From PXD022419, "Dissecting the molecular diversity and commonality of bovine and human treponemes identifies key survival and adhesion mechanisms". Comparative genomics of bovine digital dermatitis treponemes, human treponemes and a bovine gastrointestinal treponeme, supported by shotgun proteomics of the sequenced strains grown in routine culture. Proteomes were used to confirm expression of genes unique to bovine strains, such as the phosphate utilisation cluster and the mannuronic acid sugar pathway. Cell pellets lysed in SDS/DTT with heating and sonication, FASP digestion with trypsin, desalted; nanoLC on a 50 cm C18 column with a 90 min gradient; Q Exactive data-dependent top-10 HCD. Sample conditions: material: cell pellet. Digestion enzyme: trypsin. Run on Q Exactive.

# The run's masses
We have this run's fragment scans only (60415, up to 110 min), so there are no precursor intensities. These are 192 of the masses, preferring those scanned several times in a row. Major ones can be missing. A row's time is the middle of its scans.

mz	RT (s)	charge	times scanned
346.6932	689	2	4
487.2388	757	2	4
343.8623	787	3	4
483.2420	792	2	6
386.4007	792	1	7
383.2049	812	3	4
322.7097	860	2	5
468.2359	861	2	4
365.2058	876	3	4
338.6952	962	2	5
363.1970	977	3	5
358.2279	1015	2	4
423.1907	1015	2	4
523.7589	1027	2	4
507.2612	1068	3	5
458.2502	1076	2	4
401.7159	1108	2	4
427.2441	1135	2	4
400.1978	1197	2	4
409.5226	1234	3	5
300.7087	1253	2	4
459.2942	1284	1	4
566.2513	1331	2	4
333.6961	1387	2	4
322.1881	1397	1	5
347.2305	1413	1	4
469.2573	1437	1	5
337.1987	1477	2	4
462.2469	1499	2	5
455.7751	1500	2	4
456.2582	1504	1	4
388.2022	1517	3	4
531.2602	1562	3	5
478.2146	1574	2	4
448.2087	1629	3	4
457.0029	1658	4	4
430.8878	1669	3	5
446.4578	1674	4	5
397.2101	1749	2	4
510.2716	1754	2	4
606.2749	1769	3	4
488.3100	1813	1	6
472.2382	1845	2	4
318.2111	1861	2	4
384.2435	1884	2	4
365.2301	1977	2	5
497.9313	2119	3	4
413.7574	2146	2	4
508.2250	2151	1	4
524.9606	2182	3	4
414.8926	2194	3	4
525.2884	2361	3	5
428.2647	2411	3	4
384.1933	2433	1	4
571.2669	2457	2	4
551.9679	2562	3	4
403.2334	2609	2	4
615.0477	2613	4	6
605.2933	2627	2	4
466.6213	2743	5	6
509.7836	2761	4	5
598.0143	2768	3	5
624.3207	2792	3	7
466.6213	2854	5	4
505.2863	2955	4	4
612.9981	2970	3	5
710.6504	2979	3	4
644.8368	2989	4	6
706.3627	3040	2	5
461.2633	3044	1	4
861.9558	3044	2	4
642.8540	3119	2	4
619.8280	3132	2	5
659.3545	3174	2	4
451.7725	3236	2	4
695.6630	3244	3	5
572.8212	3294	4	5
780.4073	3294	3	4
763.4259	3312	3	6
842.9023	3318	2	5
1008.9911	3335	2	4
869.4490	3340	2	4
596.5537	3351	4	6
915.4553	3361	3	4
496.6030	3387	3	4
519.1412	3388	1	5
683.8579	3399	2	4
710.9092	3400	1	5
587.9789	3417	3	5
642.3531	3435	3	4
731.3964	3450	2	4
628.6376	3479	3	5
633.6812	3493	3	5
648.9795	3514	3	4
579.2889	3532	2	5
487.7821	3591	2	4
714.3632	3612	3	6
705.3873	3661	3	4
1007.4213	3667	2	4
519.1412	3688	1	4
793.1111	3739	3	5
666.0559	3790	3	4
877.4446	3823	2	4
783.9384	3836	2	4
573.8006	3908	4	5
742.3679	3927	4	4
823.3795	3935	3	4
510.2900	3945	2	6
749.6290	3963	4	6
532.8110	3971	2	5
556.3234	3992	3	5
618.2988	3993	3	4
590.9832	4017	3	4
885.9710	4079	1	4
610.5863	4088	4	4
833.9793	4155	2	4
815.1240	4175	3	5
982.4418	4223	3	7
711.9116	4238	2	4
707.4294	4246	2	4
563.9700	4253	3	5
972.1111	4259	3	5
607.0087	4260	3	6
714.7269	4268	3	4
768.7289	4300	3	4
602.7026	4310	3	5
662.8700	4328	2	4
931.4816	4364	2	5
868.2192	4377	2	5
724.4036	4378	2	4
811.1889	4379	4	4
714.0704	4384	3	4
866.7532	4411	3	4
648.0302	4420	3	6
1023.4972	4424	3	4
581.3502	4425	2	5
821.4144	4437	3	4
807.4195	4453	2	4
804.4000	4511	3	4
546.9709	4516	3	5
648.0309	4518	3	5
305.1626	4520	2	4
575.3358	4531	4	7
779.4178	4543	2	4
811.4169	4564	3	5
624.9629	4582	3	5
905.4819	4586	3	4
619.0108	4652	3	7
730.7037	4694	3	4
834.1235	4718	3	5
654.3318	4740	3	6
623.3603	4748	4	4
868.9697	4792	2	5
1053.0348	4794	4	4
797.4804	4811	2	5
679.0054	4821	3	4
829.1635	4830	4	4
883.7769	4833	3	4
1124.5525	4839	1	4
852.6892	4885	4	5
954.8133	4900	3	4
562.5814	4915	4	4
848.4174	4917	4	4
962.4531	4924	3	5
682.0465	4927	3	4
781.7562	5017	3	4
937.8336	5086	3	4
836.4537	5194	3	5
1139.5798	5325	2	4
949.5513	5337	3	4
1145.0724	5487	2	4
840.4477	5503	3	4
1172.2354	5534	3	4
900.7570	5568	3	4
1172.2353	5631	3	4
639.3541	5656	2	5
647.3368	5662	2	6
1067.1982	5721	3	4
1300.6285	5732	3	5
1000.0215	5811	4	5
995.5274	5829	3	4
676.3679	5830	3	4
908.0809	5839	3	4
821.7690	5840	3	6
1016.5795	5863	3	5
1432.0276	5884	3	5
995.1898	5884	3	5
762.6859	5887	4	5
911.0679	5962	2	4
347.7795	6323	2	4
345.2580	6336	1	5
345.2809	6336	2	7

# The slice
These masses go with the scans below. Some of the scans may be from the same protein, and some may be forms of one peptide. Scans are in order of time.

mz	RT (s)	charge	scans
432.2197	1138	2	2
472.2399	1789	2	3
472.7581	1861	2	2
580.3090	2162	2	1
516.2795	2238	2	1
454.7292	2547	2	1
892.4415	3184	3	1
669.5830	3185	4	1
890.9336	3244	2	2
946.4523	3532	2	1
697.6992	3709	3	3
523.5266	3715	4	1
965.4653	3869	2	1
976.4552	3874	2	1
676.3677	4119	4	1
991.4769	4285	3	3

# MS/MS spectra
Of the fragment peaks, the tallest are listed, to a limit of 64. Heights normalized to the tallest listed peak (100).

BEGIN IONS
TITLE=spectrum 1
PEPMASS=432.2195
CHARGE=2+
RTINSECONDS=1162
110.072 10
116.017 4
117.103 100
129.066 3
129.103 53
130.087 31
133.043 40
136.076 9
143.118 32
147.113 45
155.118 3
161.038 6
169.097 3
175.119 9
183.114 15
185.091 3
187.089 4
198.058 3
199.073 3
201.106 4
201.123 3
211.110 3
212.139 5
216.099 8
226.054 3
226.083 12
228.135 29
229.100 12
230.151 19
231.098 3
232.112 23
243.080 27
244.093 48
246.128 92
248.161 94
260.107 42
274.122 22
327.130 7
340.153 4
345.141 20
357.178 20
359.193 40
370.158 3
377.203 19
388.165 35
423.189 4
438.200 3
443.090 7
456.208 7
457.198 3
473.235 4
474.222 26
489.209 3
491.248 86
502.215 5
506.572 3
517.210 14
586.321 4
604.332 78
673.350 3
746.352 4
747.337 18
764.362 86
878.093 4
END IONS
Match: VC[Carbamidomethyl]INETK (confidence 99%)
Source protein: Electron transport complex, RnfABCDGE type, G subunit (rnfG, A0A0B7GRV7, Treponema phagedenis)
Matched peaks:
m/z 147.113: y1
m/z 248.161: y2
m/z 377.203: y3
m/z 491.248: y4
m/z 246.128: y4 2+
m/z 604.332: y5
m/z 764.362: y6
m/z 260.107: b2
m/z 129.103: y1-H2O
m/z 130.087: y1-NH3
m/z 230.151: y2-H2O
m/z 359.193: y3-H2O
m/z 473.235: y4-H2O
m/z 474.222: y4-NH3
m/z 586.321: y5-H2O
m/z 746.352: y6-H2O
m/z 747.337: y6-NH3
m/z 232.112: a2
m/z 216.099: int. NE-CO
m/z 226.083: int. NE-H2O
m/z 228.135: int. IN
m/z 231.098: int. ET
m/z 244.093: int. NE
m/z 274.122: int. C[Carbamidomethyl]I
m/z 327.130: int. NET-H2O
m/z 345.141: int. NET
m/z 357.178: int. INE
m/z 388.165: int. C[Carbamidomethyl]IN
m/z 517.210: int. C[Carbamidomethyl]INE
m/z 133.043: immonium C(cam)

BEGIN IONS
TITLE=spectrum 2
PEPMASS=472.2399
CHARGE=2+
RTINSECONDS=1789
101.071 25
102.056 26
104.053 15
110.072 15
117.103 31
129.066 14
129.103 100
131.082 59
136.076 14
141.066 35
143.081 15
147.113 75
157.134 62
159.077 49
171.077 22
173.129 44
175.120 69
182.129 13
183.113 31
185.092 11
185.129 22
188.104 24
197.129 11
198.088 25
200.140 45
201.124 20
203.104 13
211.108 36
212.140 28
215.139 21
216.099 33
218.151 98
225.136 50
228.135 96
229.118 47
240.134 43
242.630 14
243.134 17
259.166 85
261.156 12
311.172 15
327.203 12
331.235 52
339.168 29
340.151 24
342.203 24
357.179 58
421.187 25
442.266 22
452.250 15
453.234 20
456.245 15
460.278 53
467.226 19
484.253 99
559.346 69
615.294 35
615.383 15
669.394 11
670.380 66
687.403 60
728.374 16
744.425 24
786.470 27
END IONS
Match: NTLMPPDR (confidence 99%)
Source protein: Electron transport complex, RnfABCDGE type, G subunit (rnfG, A0A0B7GRV7, Treponema phagedenis)
Matched peaks:
m/z 175.120: y1
m/z 484.253: y4
m/z 242.630: y4 2+
m/z 615.294: y5
m/z 728.374: y6
m/z 216.099: b2
m/z 467.226: y4-NH3
m/z 198.088: b2-H2O
m/z 311.172: b3-H2O
m/z 188.104: a2
m/z 104.053: immonium M
Likely interfering peptide: GTVQVEIAK, charge 2, m/z 472.78; its peaks: y1 147.113, b2 159.077, y2 218.151, y3 331.235, y4 460.278, y5 559.346, y6 687.403, y7 786.470

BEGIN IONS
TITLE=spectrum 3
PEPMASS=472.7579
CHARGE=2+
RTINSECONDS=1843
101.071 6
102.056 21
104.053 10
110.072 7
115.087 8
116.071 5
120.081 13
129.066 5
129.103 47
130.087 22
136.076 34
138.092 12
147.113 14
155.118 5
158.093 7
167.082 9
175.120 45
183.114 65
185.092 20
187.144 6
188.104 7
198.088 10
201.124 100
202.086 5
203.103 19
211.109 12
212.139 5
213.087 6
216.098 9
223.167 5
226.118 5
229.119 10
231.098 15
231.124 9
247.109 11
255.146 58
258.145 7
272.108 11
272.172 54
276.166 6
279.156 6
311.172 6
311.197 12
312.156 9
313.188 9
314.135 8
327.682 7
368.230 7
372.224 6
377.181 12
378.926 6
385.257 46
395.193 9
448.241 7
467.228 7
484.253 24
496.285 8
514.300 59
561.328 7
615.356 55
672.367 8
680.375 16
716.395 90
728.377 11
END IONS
Match: EVTTELPR (confidence 99%)
Source protein: Electron transport complex, RnfABCDGE type, G subunit (rnfG, A0A0B7GRV7, Treponema phagedenis)
Matched peaks:
m/z 175.120: y1
m/z 272.172: y2
m/z 385.257: y3
m/z 514.300: y4
m/z 716.395: y6
m/z 229.119: b2
m/z 158.093: y1-NH3
m/z 255.146: y2-NH3
m/z 368.230: y3-NH3
m/z 496.285: y4-H2O
m/z 211.109: b2-H2O
m/z 312.156: b3-H2O
m/z 102.056: a1
m/z 201.124: a2
m/z 185.092: int. TT-H2O
m/z 203.103: int. TT
m/z 213.087: int. TE-H2O
m/z 231.098: int. TE

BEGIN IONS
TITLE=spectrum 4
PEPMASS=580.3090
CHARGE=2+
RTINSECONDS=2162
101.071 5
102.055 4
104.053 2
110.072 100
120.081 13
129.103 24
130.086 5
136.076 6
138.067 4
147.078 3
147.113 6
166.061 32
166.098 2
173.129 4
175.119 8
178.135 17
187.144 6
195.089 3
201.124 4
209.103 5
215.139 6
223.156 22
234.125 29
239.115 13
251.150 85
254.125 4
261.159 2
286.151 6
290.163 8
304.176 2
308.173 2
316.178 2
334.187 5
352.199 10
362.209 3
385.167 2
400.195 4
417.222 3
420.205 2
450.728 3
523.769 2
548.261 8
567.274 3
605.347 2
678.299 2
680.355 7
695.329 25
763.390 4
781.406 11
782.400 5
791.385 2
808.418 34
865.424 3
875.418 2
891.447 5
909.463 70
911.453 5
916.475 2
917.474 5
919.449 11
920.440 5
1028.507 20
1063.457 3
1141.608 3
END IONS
Match: LHTLFMNRQ (confidence 99%)
Source protein: Electron transport complex, RnfABCDGE type, G subunit (rnfG, A0A0B7GRV7, Treponema phagedenis)
Matched peaks:
m/z 147.078: y1
m/z 417.222: y3
m/z 548.261: y4
m/z 695.329: y5
m/z 808.418: y6
m/z 909.463: y7
m/z 523.769: y8 2+
m/z 251.150: b2
m/z 352.199: b3
m/z 286.151: y2-NH3
m/z 400.195: y3-NH3
m/z 678.299: y5-NH3
m/z 791.385: y6-NH3
m/z 891.447: y7-H2O
m/z 1028.507: y8-H2O
m/z 334.187: b3-H2O
m/z 223.156: a2
m/z 187.144: int. TL-CO
m/z 215.139: int. TL
m/z 239.115: int. HT
m/z 261.159: int. LF
m/z 362.209: int. TLF
m/z 101.071: immonium Q
m/z 104.053: immonium M
m/z 110.072: immonium H
m/z 120.081: immonium F

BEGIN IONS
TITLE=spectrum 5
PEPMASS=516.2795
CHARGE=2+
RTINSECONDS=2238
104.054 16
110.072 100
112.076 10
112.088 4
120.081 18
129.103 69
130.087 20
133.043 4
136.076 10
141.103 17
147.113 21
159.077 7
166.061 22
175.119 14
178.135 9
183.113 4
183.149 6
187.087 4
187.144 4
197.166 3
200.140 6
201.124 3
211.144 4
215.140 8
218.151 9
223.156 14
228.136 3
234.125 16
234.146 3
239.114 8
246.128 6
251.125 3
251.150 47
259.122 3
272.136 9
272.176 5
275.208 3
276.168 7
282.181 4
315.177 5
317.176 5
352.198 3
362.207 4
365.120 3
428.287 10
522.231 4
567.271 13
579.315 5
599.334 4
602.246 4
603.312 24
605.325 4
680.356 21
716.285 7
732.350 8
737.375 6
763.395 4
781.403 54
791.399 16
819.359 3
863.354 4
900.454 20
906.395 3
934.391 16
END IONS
Relative to scan 4, this peptide measures about 128.06 Da lighter. Shared peaks include scan 4's b2 and b3. Shifted by that mass: that scan's y5 to 567.271 (y4 here), y6 to 680.356 (y5 here), y7 to 781.403 (y6 here).
Match: LHTLFMNR (confidence 99%)
Source protein: Electron transport complex, RnfABCDGE type, G subunit (rnfG, A0A0B7GRV7, Treponema phagedenis)
Matched peaks:
m/z 175.119: y1
m/z 567.271: y4
m/z 680.356: y5
m/z 781.403: y6
m/z 251.150: b2
m/z 352.198: b3
m/z 272.136: y2-NH3
m/z 763.395: y6-H2O
m/z 900.454: y7-H2O
m/z 223.156: a2
m/z 187.144: int. TL-CO
m/z 215.140: int. TL
m/z 239.114: int. HT
m/z 362.207: int. TLF
m/z 104.054: immonium M
m/z 110.072: immonium H
m/z 112.088: immonium R-NH3
m/z 120.081: immonium F

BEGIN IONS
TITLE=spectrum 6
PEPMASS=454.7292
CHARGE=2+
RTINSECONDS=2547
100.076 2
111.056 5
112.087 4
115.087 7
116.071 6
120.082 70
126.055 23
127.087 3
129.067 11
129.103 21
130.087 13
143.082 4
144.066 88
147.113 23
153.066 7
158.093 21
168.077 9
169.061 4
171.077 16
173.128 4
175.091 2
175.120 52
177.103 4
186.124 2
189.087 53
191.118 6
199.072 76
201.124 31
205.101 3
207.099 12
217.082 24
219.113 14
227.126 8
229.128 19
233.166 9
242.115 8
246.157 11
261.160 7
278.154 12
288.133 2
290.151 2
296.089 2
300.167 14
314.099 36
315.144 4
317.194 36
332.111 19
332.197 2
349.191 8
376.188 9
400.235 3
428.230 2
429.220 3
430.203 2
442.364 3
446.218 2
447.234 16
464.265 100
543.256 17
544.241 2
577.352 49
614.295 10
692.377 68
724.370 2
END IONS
Match: DTDIFAAR (confidence 99%)
Source protein: Electron transport complex, RnfABCDGE type, G subunit (rnfG, A0A0B7GRV7, Treponema phagedenis)
Matched peaks:
m/z 175.120: y1
m/z 246.157: y2
m/z 317.194: y3
m/z 464.265: y4
m/z 577.352: y5
m/z 692.377: y6
m/z 217.082: b2
m/z 332.111: b3
m/z 158.093: y1-NH3
m/z 229.128: y2-NH3
m/z 300.167: y3-NH3
m/z 447.234: y4-NH3
m/z 199.072: b2-H2O
m/z 314.099: b3-H2O
m/z 189.087: a2
m/z 446.218: parent-NH3 2+
m/z 115.087: int. AA-CO
m/z 143.082: int. AA
m/z 191.118: int. FA-CO
m/z 219.113: int. FA
m/z 233.166: int. IF-CO
m/z 261.160: int. IF
m/z 290.151: int. FAA
m/z 332.197: int. IFA
m/z 376.188: int. DIF
m/z 112.087: immonium R-NH3
m/z 120.082: immonium F

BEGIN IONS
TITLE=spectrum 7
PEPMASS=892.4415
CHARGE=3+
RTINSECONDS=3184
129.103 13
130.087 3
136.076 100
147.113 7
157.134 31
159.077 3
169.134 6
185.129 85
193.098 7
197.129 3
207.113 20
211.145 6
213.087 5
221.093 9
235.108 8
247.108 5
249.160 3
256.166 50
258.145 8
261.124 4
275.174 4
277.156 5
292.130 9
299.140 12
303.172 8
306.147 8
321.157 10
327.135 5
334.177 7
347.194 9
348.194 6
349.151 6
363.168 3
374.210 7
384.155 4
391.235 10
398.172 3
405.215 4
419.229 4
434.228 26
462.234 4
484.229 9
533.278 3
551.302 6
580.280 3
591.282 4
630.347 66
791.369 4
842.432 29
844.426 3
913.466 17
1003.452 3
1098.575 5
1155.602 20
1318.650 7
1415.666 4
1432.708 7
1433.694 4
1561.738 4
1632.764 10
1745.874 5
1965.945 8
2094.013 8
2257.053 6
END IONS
Match: LAAYYGAGYLAENYGGKAPDPVSAEK (confidence 99%)
Source protein: Electron transport complex, RnfABCDGE type, G subunit (rnfG, A0A0B7GRV7, Treponema phagedenis)
Matched peaks:
m/z 147.113: y1
m/z 347.194: y3
m/z 434.228: y4
m/z 630.347: y6
m/z 842.432: y8
m/z 913.466: y9
m/z 1098.575: y11
m/z 1155.602: y12
m/z 1318.650: y13
m/z 1432.708: y14
m/z 1561.738: y15
m/z 1632.764: y16
m/z 1745.874: y17
m/z 1965.945: y19
m/z 2094.013: y21
m/z 2257.053: y22
m/z 185.129: b2
m/z 256.166: b3
m/z 419.229: b4
m/z 129.103: y1-H2O
m/z 130.087: y1-NH3
m/z 258.145: y2-H2O
m/z 1415.666: y14-NH3
m/z 157.134: a2
m/z 391.235: a4
m/z 159.077: int. SA
m/z 169.134: int. PV-CO
m/z 193.098: int. YG-CO
m/z 197.129: int. PV
m/z 207.113: int. AY-CO
m/z 213.087: int. PD
m/z 221.093: int. YG
m/z 235.108: int. AY
m/z 249.160: int. YL-CO
m/z 277.156: int. YL
m/z 292.130: int. YGA
m/z 299.140: int. YY-CO
m/z 306.147: int. AAY
m/z 327.135: int. YY
m/z 334.177: int. GYL
m/z 348.194: int. YLA
m/z 349.151: int. YGAG
m/z 384.155: int. YYG
m/z 398.172: int. AYY
m/z 405.215: int. AGYL
m/z 136.076: immonium Y

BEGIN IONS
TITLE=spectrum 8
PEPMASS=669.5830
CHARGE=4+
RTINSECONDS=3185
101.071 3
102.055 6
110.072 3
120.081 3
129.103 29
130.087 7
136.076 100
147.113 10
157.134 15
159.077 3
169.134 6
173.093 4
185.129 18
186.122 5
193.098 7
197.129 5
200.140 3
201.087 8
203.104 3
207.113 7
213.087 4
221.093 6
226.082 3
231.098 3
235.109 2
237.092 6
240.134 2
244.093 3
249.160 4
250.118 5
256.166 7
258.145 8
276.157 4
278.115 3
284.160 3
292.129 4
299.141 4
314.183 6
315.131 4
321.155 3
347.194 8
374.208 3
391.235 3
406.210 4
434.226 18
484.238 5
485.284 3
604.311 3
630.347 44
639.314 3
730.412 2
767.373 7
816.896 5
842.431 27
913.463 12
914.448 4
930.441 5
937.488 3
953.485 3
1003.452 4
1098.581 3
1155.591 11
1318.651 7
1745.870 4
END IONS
Same neutral mass as scan 7, at another charge and at about the same time. Shared peaks include that scan's y3, y4, y6, y8, y9, y11, y12 and y17.
Match: LAAYYGAGYLAENYGGKAPDPVSAEK (confidence 99%)
Source protein: Electron transport complex, RnfABCDGE type, G subunit (rnfG, A0A0B7GRV7, Treponema phagedenis)
Matched peaks:
m/z 147.113: y1
m/z 276.157: y2
m/z 347.194: y3
m/z 434.226: y4
m/z 630.347: y6
m/z 842.431: y8
m/z 913.463: y9
m/z 1098.581: y11
m/z 1155.591: y12
m/z 816.896: y16 2+
m/z 1745.870: y17
m/z 185.129: b2
m/z 256.166: b3
m/z 639.314: b6
m/z 767.373: b8
m/z 930.441: b9
m/z 129.103: y1-H2O
m/z 130.087: y1-NH3
m/z 258.145: y2-H2O
m/z 157.134: a2
m/z 159.077: int. SA
m/z 169.134: int. PV-CO
m/z 173.093: int. AE-CO
m/z 186.122: int. GK
m/z 193.098: int. YG-CO
m/z 197.129: int. PV
m/z 200.140: int. KA
m/z 201.087: int. AE
m/z 207.113: int. AY-CO
m/z 213.087: int. PD
m/z 221.093: int. YG
m/z 226.082: int. EN-H2O
m/z 235.109: int. AY
m/z 244.093: int. EN
m/z 250.118: int. NY-CO
m/z 278.115: int. NY
m/z 284.160: int. PVS
m/z 292.129: int. YGA
m/z 314.183: int. GGKA
m/z 315.131: int. AEN
m/z 406.210: int. YGGK
m/z 484.238: int. PVSAE
m/z 102.055: immonium E
m/z 136.076: immonium Y

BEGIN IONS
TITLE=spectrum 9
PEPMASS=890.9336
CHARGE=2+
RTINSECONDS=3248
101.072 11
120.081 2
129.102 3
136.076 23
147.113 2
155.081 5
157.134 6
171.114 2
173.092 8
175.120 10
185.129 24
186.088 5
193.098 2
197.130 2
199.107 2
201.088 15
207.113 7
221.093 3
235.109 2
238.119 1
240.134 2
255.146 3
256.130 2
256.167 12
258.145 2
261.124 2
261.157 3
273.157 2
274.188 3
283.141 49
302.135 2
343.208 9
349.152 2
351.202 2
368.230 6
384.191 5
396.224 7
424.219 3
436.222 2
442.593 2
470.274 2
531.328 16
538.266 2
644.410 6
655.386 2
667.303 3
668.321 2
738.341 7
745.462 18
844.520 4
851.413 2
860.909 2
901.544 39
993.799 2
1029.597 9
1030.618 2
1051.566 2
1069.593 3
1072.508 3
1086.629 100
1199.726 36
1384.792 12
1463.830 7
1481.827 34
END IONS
Relative to scan 7, the neutral mass is about 894.45 Da lighter. Recurring here: scan 7's b2, b3 and y1. Moved by the same mass: scan 7's y12 to 261.157 (y3 here), y14 to 538.266 (y5 here), y15 to 667.303 (y6 here), y17 to 851.413 (y8 here).
Match: LAAYYGAGYLAENYGGK (confidence 99%)
Source protein: Electron transport complex, RnfABCDGE type, G subunit (rnfG, A0A0B7GRV7, Treponema phagedenis)
Matched peaks:
m/z 147.113: y1
m/z 261.157: y3
m/z 424.219: y4
m/z 538.266: y5
m/z 667.303: y6
m/z 738.341: y7
m/z 851.413: y8
m/z 185.129: b2
m/z 256.167: b3
m/z 129.102: y1-H2O
m/z 157.134: a2
m/z 136.076: immonium Y

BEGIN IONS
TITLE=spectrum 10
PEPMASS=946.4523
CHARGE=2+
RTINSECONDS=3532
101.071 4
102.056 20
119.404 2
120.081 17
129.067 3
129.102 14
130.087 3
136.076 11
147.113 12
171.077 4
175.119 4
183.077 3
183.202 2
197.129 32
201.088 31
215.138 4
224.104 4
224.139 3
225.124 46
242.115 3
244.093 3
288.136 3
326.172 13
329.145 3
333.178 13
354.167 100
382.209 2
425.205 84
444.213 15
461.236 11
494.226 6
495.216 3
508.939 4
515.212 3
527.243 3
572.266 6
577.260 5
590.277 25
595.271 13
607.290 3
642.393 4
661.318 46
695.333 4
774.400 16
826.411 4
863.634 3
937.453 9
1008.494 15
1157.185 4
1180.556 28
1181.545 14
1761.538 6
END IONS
Match: [Gln->pyro-Glu]-QIEASTVGDAYIAEQGEK (confidence 99%)
Source protein: Electron transport complex, RnfABCDGE type, G subunit (rnfG, A0A0B7GRV7, Treponema phagedenis)
Matched peaks:
m/z 147.113: y1
m/z 333.178: y3
m/z 461.236: y4
m/z 590.277: y5
m/z 661.318: y6
m/z 774.400: y7
m/z 1008.494: y9
m/z 1180.556: y11
m/z 225.124: b2
m/z 354.167: b3
m/z 425.205: b4
m/z 129.102: y1-H2O
m/z 130.087: y1-NH3
m/z 444.213: y4-NH3
m/z 572.266: y5-H2O
m/z 494.226: b5-H2O
m/z 595.271: b6-H2O
m/z 695.333: b7-NH3
m/z 197.129: a2
m/z 326.172: a3
m/z 183.077: int. EA-H2O
m/z 201.088: int. EA
m/z 244.093: int. GDA
m/z 329.145: int. AEQ
m/z 101.071: immonium Q
m/z 102.056: immonium E
m/z 136.076: immonium Y

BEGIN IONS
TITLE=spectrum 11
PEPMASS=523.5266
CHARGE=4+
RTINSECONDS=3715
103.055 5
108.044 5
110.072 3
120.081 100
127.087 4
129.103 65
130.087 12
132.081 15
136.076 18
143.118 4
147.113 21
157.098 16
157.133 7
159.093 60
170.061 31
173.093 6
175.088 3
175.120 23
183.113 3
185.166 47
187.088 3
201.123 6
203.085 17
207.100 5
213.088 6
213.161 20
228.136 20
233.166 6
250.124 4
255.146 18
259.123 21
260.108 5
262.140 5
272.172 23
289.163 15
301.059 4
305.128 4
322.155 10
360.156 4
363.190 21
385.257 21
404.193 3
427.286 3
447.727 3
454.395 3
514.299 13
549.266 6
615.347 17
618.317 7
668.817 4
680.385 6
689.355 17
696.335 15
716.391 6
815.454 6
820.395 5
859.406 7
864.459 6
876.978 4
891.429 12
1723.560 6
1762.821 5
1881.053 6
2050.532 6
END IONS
Compared with scan 3, the neutral mass is about 1146.58 Da heavier. Recurring here: scan 3's y1, y2, y3, y4 and y6.
Match: VIFPDADNFKEVTTELPR (confidence 90%)
Source protein: Electron transport complex, RnfABCDGE type, G subunit (rnfG, A0A0B7GRV7, Treponema phagedenis)
Matched peaks:
m/z 175.120: y1
m/z 272.172: y2
m/z 385.257: y3
m/z 514.299: y4
m/z 615.347: y5
m/z 716.391: y6
m/z 815.454: y7
m/z 213.161: b2
m/z 255.146: y2-NH3
m/z 185.166: a2
m/z 360.156: int. FPD
m/z 120.081: immonium F

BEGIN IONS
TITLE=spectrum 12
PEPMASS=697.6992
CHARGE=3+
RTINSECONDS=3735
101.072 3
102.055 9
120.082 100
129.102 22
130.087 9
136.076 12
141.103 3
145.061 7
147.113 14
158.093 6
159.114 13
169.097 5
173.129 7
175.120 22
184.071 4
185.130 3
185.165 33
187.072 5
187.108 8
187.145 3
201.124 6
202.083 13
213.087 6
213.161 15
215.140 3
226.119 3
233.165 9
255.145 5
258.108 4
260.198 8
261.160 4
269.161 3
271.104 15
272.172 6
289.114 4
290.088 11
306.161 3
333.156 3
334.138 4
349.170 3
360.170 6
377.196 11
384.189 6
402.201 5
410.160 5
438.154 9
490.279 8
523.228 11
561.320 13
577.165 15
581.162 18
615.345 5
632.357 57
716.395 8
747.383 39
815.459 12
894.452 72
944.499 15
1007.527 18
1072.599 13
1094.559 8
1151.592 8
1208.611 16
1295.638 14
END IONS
Same neutral mass as scan 11, in a different charge state and at about the same time. Shared peaks include that scan's b2, y1, y2, y5, y6 and y7.
Match: VIFPDADNFKEVTTELPR (confidence 90%)
Source protein: Electron transport complex, RnfABCDGE type, G subunit (rnfG, A0A0B7GRV7, Treponema phagedenis)
Matched peaks:
m/z 175.120: y1
m/z 272.172: y2
m/z 615.345: y5
m/z 716.395: y6
m/z 815.459: y7
m/z 944.499: y8
m/z 1072.599: y9
m/z 213.161: b2
m/z 158.093: y1-NH3
m/z 255.145: y2-NH3
m/z 185.165: a2
m/z 102.055: immonium E
m/z 120.082: immonium F
Likely interfering peptide: VSGGSLFDAAIAMR, charge 2, m/z 697.86; its peaks: b2 187.108, y2 306.161, y3 377.196, y4 490.279, y5 561.320, y6 632.357, y7 747.383, y8 894.452, y10 1094.559, y11 1151.592, y12 1208.611, y13 1295.638

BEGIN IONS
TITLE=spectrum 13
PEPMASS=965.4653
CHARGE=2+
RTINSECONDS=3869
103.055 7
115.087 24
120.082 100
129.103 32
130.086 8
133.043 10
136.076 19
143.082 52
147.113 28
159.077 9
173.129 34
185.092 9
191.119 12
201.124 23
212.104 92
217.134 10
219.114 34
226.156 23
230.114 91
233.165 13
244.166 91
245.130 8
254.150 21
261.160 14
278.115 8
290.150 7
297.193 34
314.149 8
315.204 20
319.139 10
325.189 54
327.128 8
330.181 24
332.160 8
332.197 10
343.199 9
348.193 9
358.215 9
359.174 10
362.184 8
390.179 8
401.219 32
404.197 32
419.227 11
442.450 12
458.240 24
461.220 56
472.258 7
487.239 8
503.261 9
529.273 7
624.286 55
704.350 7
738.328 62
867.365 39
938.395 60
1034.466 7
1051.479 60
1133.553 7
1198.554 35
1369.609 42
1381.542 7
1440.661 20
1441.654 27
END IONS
Match: AASLFAGNFLAENYGC[Carbamidomethyl]PK (confidence 99%)
Source protein: Electron transport complex, RnfABCDGE type, G subunit (rnfG, A0A0B7GRV7, Treponema phagedenis)
Matched peaks:
m/z 147.113: y1
m/z 244.166: y2
m/z 404.197: y3
m/z 461.220: y4
m/z 624.286: y5
m/z 738.328: y6
m/z 867.365: y7
m/z 938.395: y8
m/z 1051.479: y9
m/z 1198.554: y10
m/z 1369.609: y12
m/z 1440.661: y13
m/z 143.082: b2
m/z 230.114: b3
m/z 343.199: b4
m/z 129.103: y1-H2O
m/z 130.086: y1-NH3
m/z 226.156: y2-H2O
m/z 1034.466: y9-NH3
m/z 212.104: b3-H2O
m/z 325.189: b4-H2O
m/z 472.258: b5-H2O
m/z 115.087: a2
m/z 315.204: a4
m/z 159.077: int. AS
m/z 173.129: int. SL-CO
m/z 191.119: int. FA-CO
m/z 201.124: int. SL
m/z 219.114: int. FA
m/z 233.165: int. LF-CO
m/z 261.160: int. LF
m/z 278.115: int. NY
m/z 319.139: int. GNF
m/z 330.181: int. SLF-H2O
m/z 332.197: int. LFA
m/z 348.193: int. SLF
m/z 390.179: int. FAGN
m/z 419.227: int. ASLF
m/z 120.082: immonium F
m/z 133.043: immonium C(cam)
m/z 136.076: immonium Y
m/z 1441.654: y13 isotope

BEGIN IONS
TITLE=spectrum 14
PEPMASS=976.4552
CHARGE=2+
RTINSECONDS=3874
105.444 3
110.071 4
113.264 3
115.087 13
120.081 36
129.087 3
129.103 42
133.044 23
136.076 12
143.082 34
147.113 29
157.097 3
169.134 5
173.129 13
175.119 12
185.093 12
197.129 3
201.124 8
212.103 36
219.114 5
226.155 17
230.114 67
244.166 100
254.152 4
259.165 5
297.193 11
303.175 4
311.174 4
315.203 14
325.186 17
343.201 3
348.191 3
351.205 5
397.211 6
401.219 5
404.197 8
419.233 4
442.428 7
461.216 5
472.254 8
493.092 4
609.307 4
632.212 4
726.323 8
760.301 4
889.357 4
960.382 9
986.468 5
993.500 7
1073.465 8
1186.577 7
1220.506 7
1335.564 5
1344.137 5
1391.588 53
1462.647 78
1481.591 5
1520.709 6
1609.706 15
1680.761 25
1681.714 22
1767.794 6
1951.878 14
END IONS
Against scan 13, this peptide measures about 21.98 Da heavier. Recurring here: scan 13's b2, b3, b4, y1, y2, y3 and y4. Moved by the same mass: that scan's y7 to 889.357, y8 to 960.382, y9 to 1073.465, y12 to 1391.588, y13 to 1462.647.
Match: AASLFAGNFLAENYGC[Carbamidomethyl]PK with a sodium ion in place of a proton (+21.982 Da); the site is not settled (confidence 90%)
Source protein: Electron transport complex, RnfABCDGE type, G subunit (rnfG, A0A0B7GRV7, Treponema phagedenis)
Matched peaks:
m/z 147.113: y1
m/z 244.166: y2
m/z 404.197: y3
m/z 461.216: y4
m/z 889.357: y7
m/z 960.382: y8
m/z 1073.465: y9
m/z 1391.588: y12
m/z 1462.647: y13
m/z 1609.706: y14
m/z 143.082: b2
m/z 230.114: b3
m/z 343.201: b4
m/z 129.103: y1-H2O
m/z 226.155: y2-H2O
m/z 212.103: b3-H2O
m/z 325.186: b4-H2O
m/z 472.254: b5-H2O
m/z 115.087: a2
m/z 315.203: a4
m/z 173.129: int. SL-CO
m/z 201.124: int. SL
m/z 219.114: int. FA
m/z 348.191: int. SLF
m/z 419.233: int. ASLF
m/z 120.081: immonium F
m/z 133.044: immonium C(cam)
m/z 136.076: immonium Y

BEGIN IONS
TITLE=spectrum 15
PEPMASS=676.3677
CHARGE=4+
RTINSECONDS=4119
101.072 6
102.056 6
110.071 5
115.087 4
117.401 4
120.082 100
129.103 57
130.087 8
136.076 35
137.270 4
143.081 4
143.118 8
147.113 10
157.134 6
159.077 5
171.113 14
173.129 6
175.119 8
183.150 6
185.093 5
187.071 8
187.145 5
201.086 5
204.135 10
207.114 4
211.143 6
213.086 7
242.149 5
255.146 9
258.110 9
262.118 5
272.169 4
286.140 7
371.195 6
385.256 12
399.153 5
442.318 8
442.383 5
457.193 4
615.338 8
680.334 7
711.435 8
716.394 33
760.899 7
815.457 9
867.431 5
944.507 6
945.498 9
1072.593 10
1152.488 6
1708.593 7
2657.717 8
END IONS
Against scan 11, the neutral mass is about 611.36 Da heavier. Recurring here: scan 11's y1, y2, y3, y5, y6 and y7.
Match: IGEALKVIFPDADNFKEVTTELPR (confidence 90%)
Source protein: Electron transport complex, RnfABCDGE type, G subunit (rnfG, A0A0B7GRV7, Treponema phagedenis)
Matched peaks:
m/z 175.119: y1
m/z 272.169: y2
m/z 385.256: y3
m/z 615.338: y5
m/z 716.394: y6
m/z 815.457: y7
m/z 944.507: y8
m/z 1072.593: y9
m/z 171.113: b2
m/z 371.195: b4
m/z 711.435: b7
m/z 255.146: y2-NH3
m/z 143.118: a2
m/z 159.077: int. GE-CO
m/z 183.150: int. LP-CO
m/z 185.093: int. PD-CO
m/z 187.071: int. GE
m/z 201.086: int. EA
m/z 211.143: int. LP
m/z 213.086: int. PD
m/z 258.110: int. GEA
m/z 262.118: int. NF
m/z 399.153: int. PDAD
m/z 102.056: immonium E
m/z 120.082: immonium F

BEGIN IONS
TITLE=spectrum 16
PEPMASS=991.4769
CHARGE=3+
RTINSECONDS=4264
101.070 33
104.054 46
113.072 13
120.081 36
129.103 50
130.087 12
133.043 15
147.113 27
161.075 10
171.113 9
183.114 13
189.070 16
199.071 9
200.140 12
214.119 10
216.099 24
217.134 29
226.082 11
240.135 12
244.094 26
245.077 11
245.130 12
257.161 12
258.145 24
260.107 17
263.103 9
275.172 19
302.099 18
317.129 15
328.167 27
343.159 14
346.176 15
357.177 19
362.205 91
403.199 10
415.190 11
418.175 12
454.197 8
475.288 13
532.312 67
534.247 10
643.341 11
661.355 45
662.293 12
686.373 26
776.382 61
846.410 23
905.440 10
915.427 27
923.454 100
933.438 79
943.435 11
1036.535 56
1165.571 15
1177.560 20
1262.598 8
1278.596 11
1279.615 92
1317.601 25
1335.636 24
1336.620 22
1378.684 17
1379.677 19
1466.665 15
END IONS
Match: KLDESLC[Carbamidomethyl]SPFTGMQVNELFDEGLSQK (confidence 99%)
Source protein: Electron transport complex, RnfABCDGE type, G subunit (rnfG, A0A0B7GRV7, Treponema phagedenis)
Matched peaks:
m/z 147.113: y1
m/z 275.172: y2
m/z 362.205: y3
m/z 475.288: y4
m/z 532.312: y5
m/z 661.355: y6
m/z 776.382: y7
m/z 923.454: y8
m/z 1036.535: y9
m/z 1165.571: y10
m/z 1279.615: y11
m/z 1378.684: y12
m/z 686.373: b6
m/z 846.410: b7
m/z 933.438: b8
m/z 1177.560: b10
m/z 1278.596: b11
m/z 1335.636: b12
m/z 1466.665: b13
m/z 129.103: y1-H2O
m/z 130.087: y1-NH3
m/z 257.161: y2-H2O
m/z 258.145: y2-NH3
m/z 643.341: y6-H2O
m/z 905.440: y8-H2O
m/z 1262.598: y11-NH3
m/z 415.190: b7-NH3 2+
m/z 915.427: b8-H2O
m/z 1317.601: b12-H2O
m/z 161.075: int. GM-CO
m/z 171.113: int. GL
m/z 189.070: int. GM
m/z 214.119: int. VN
m/z 216.099: int. SQ
m/z 217.134: int. PF-CO
m/z 226.082: int. NE-H2O
m/z 244.094: int. NE
m/z 245.077: int. DE
m/z 245.130: int. PF
m/z 260.107: int. MQ
m/z 263.103: int. FD
m/z 302.099: int. DEG
m/z 317.129: int. GMQ
m/z 328.167: int. PFT-H2O
m/z 346.176: int. PFT
m/z 357.177: int. NEL
m/z 403.199: int. PFTG
m/z 418.175: int. TGMQ
m/z 101.070: immonium Q
m/z 104.054: immonium M
m/z 120.081: immonium F
m/z 133.043: immonium C(cam)
m/z 1379.677: y12 isotope

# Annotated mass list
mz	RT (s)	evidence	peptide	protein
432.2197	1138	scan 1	VC[Carbamidomethyl]INETK	rnfG
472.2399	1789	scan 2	NTLMPPDR	rnfG
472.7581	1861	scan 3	EVTTELPR	rnfG
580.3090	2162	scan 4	LHTLFMNRQ	rnfG
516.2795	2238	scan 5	LHTLFMNR	rnfG
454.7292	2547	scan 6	DTDIFAAR	rnfG
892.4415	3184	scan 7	LAAYYGAGYLAENYGGKAPDPVSAEK	rnfG
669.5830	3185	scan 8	LAAYYGAGYLAENYGGKAPDPVSAEK	rnfG
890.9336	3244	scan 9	LAAYYGAGYLAENYGGK	rnfG
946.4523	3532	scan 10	[Gln->pyro-Glu]-QIEASTVGDAYIAEQGEK	rnfG
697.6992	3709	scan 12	VIFPDADNFKEVTTELPR	rnfG
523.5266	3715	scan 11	VIFPDADNFKEVTTELPR	rnfG
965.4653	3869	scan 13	AASLFAGNFLAENYGC[Carbamidomethyl]PK	rnfG
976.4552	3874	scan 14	AASLFAGNFLAENYGC[Carbamidomethyl]PK and a sodium ion in place of a proton (+21.982 Da), position not fixed by the fragments	rnfG
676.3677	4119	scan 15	IGEALKVIFPDADNFKEVTTELPR	rnfG
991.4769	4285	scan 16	KLDESLC[Carbamidomethyl]SPFTGMQVNELFDEGLSQK	rnfG

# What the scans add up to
- Scans 1, 2, 3, 4, 5, 6, 7, 8, 9, 10, 11, 12, 13, 14, 15 and 16: 13 peptides of Electron transport complex, RnfABCDGE type, G subunit (rnfG, A0A0B7GRV7, Treponema phagedenis). These scans cover residues 41-82, 171-188, 205-212, 283-323 and 345-379 of its 379 residues.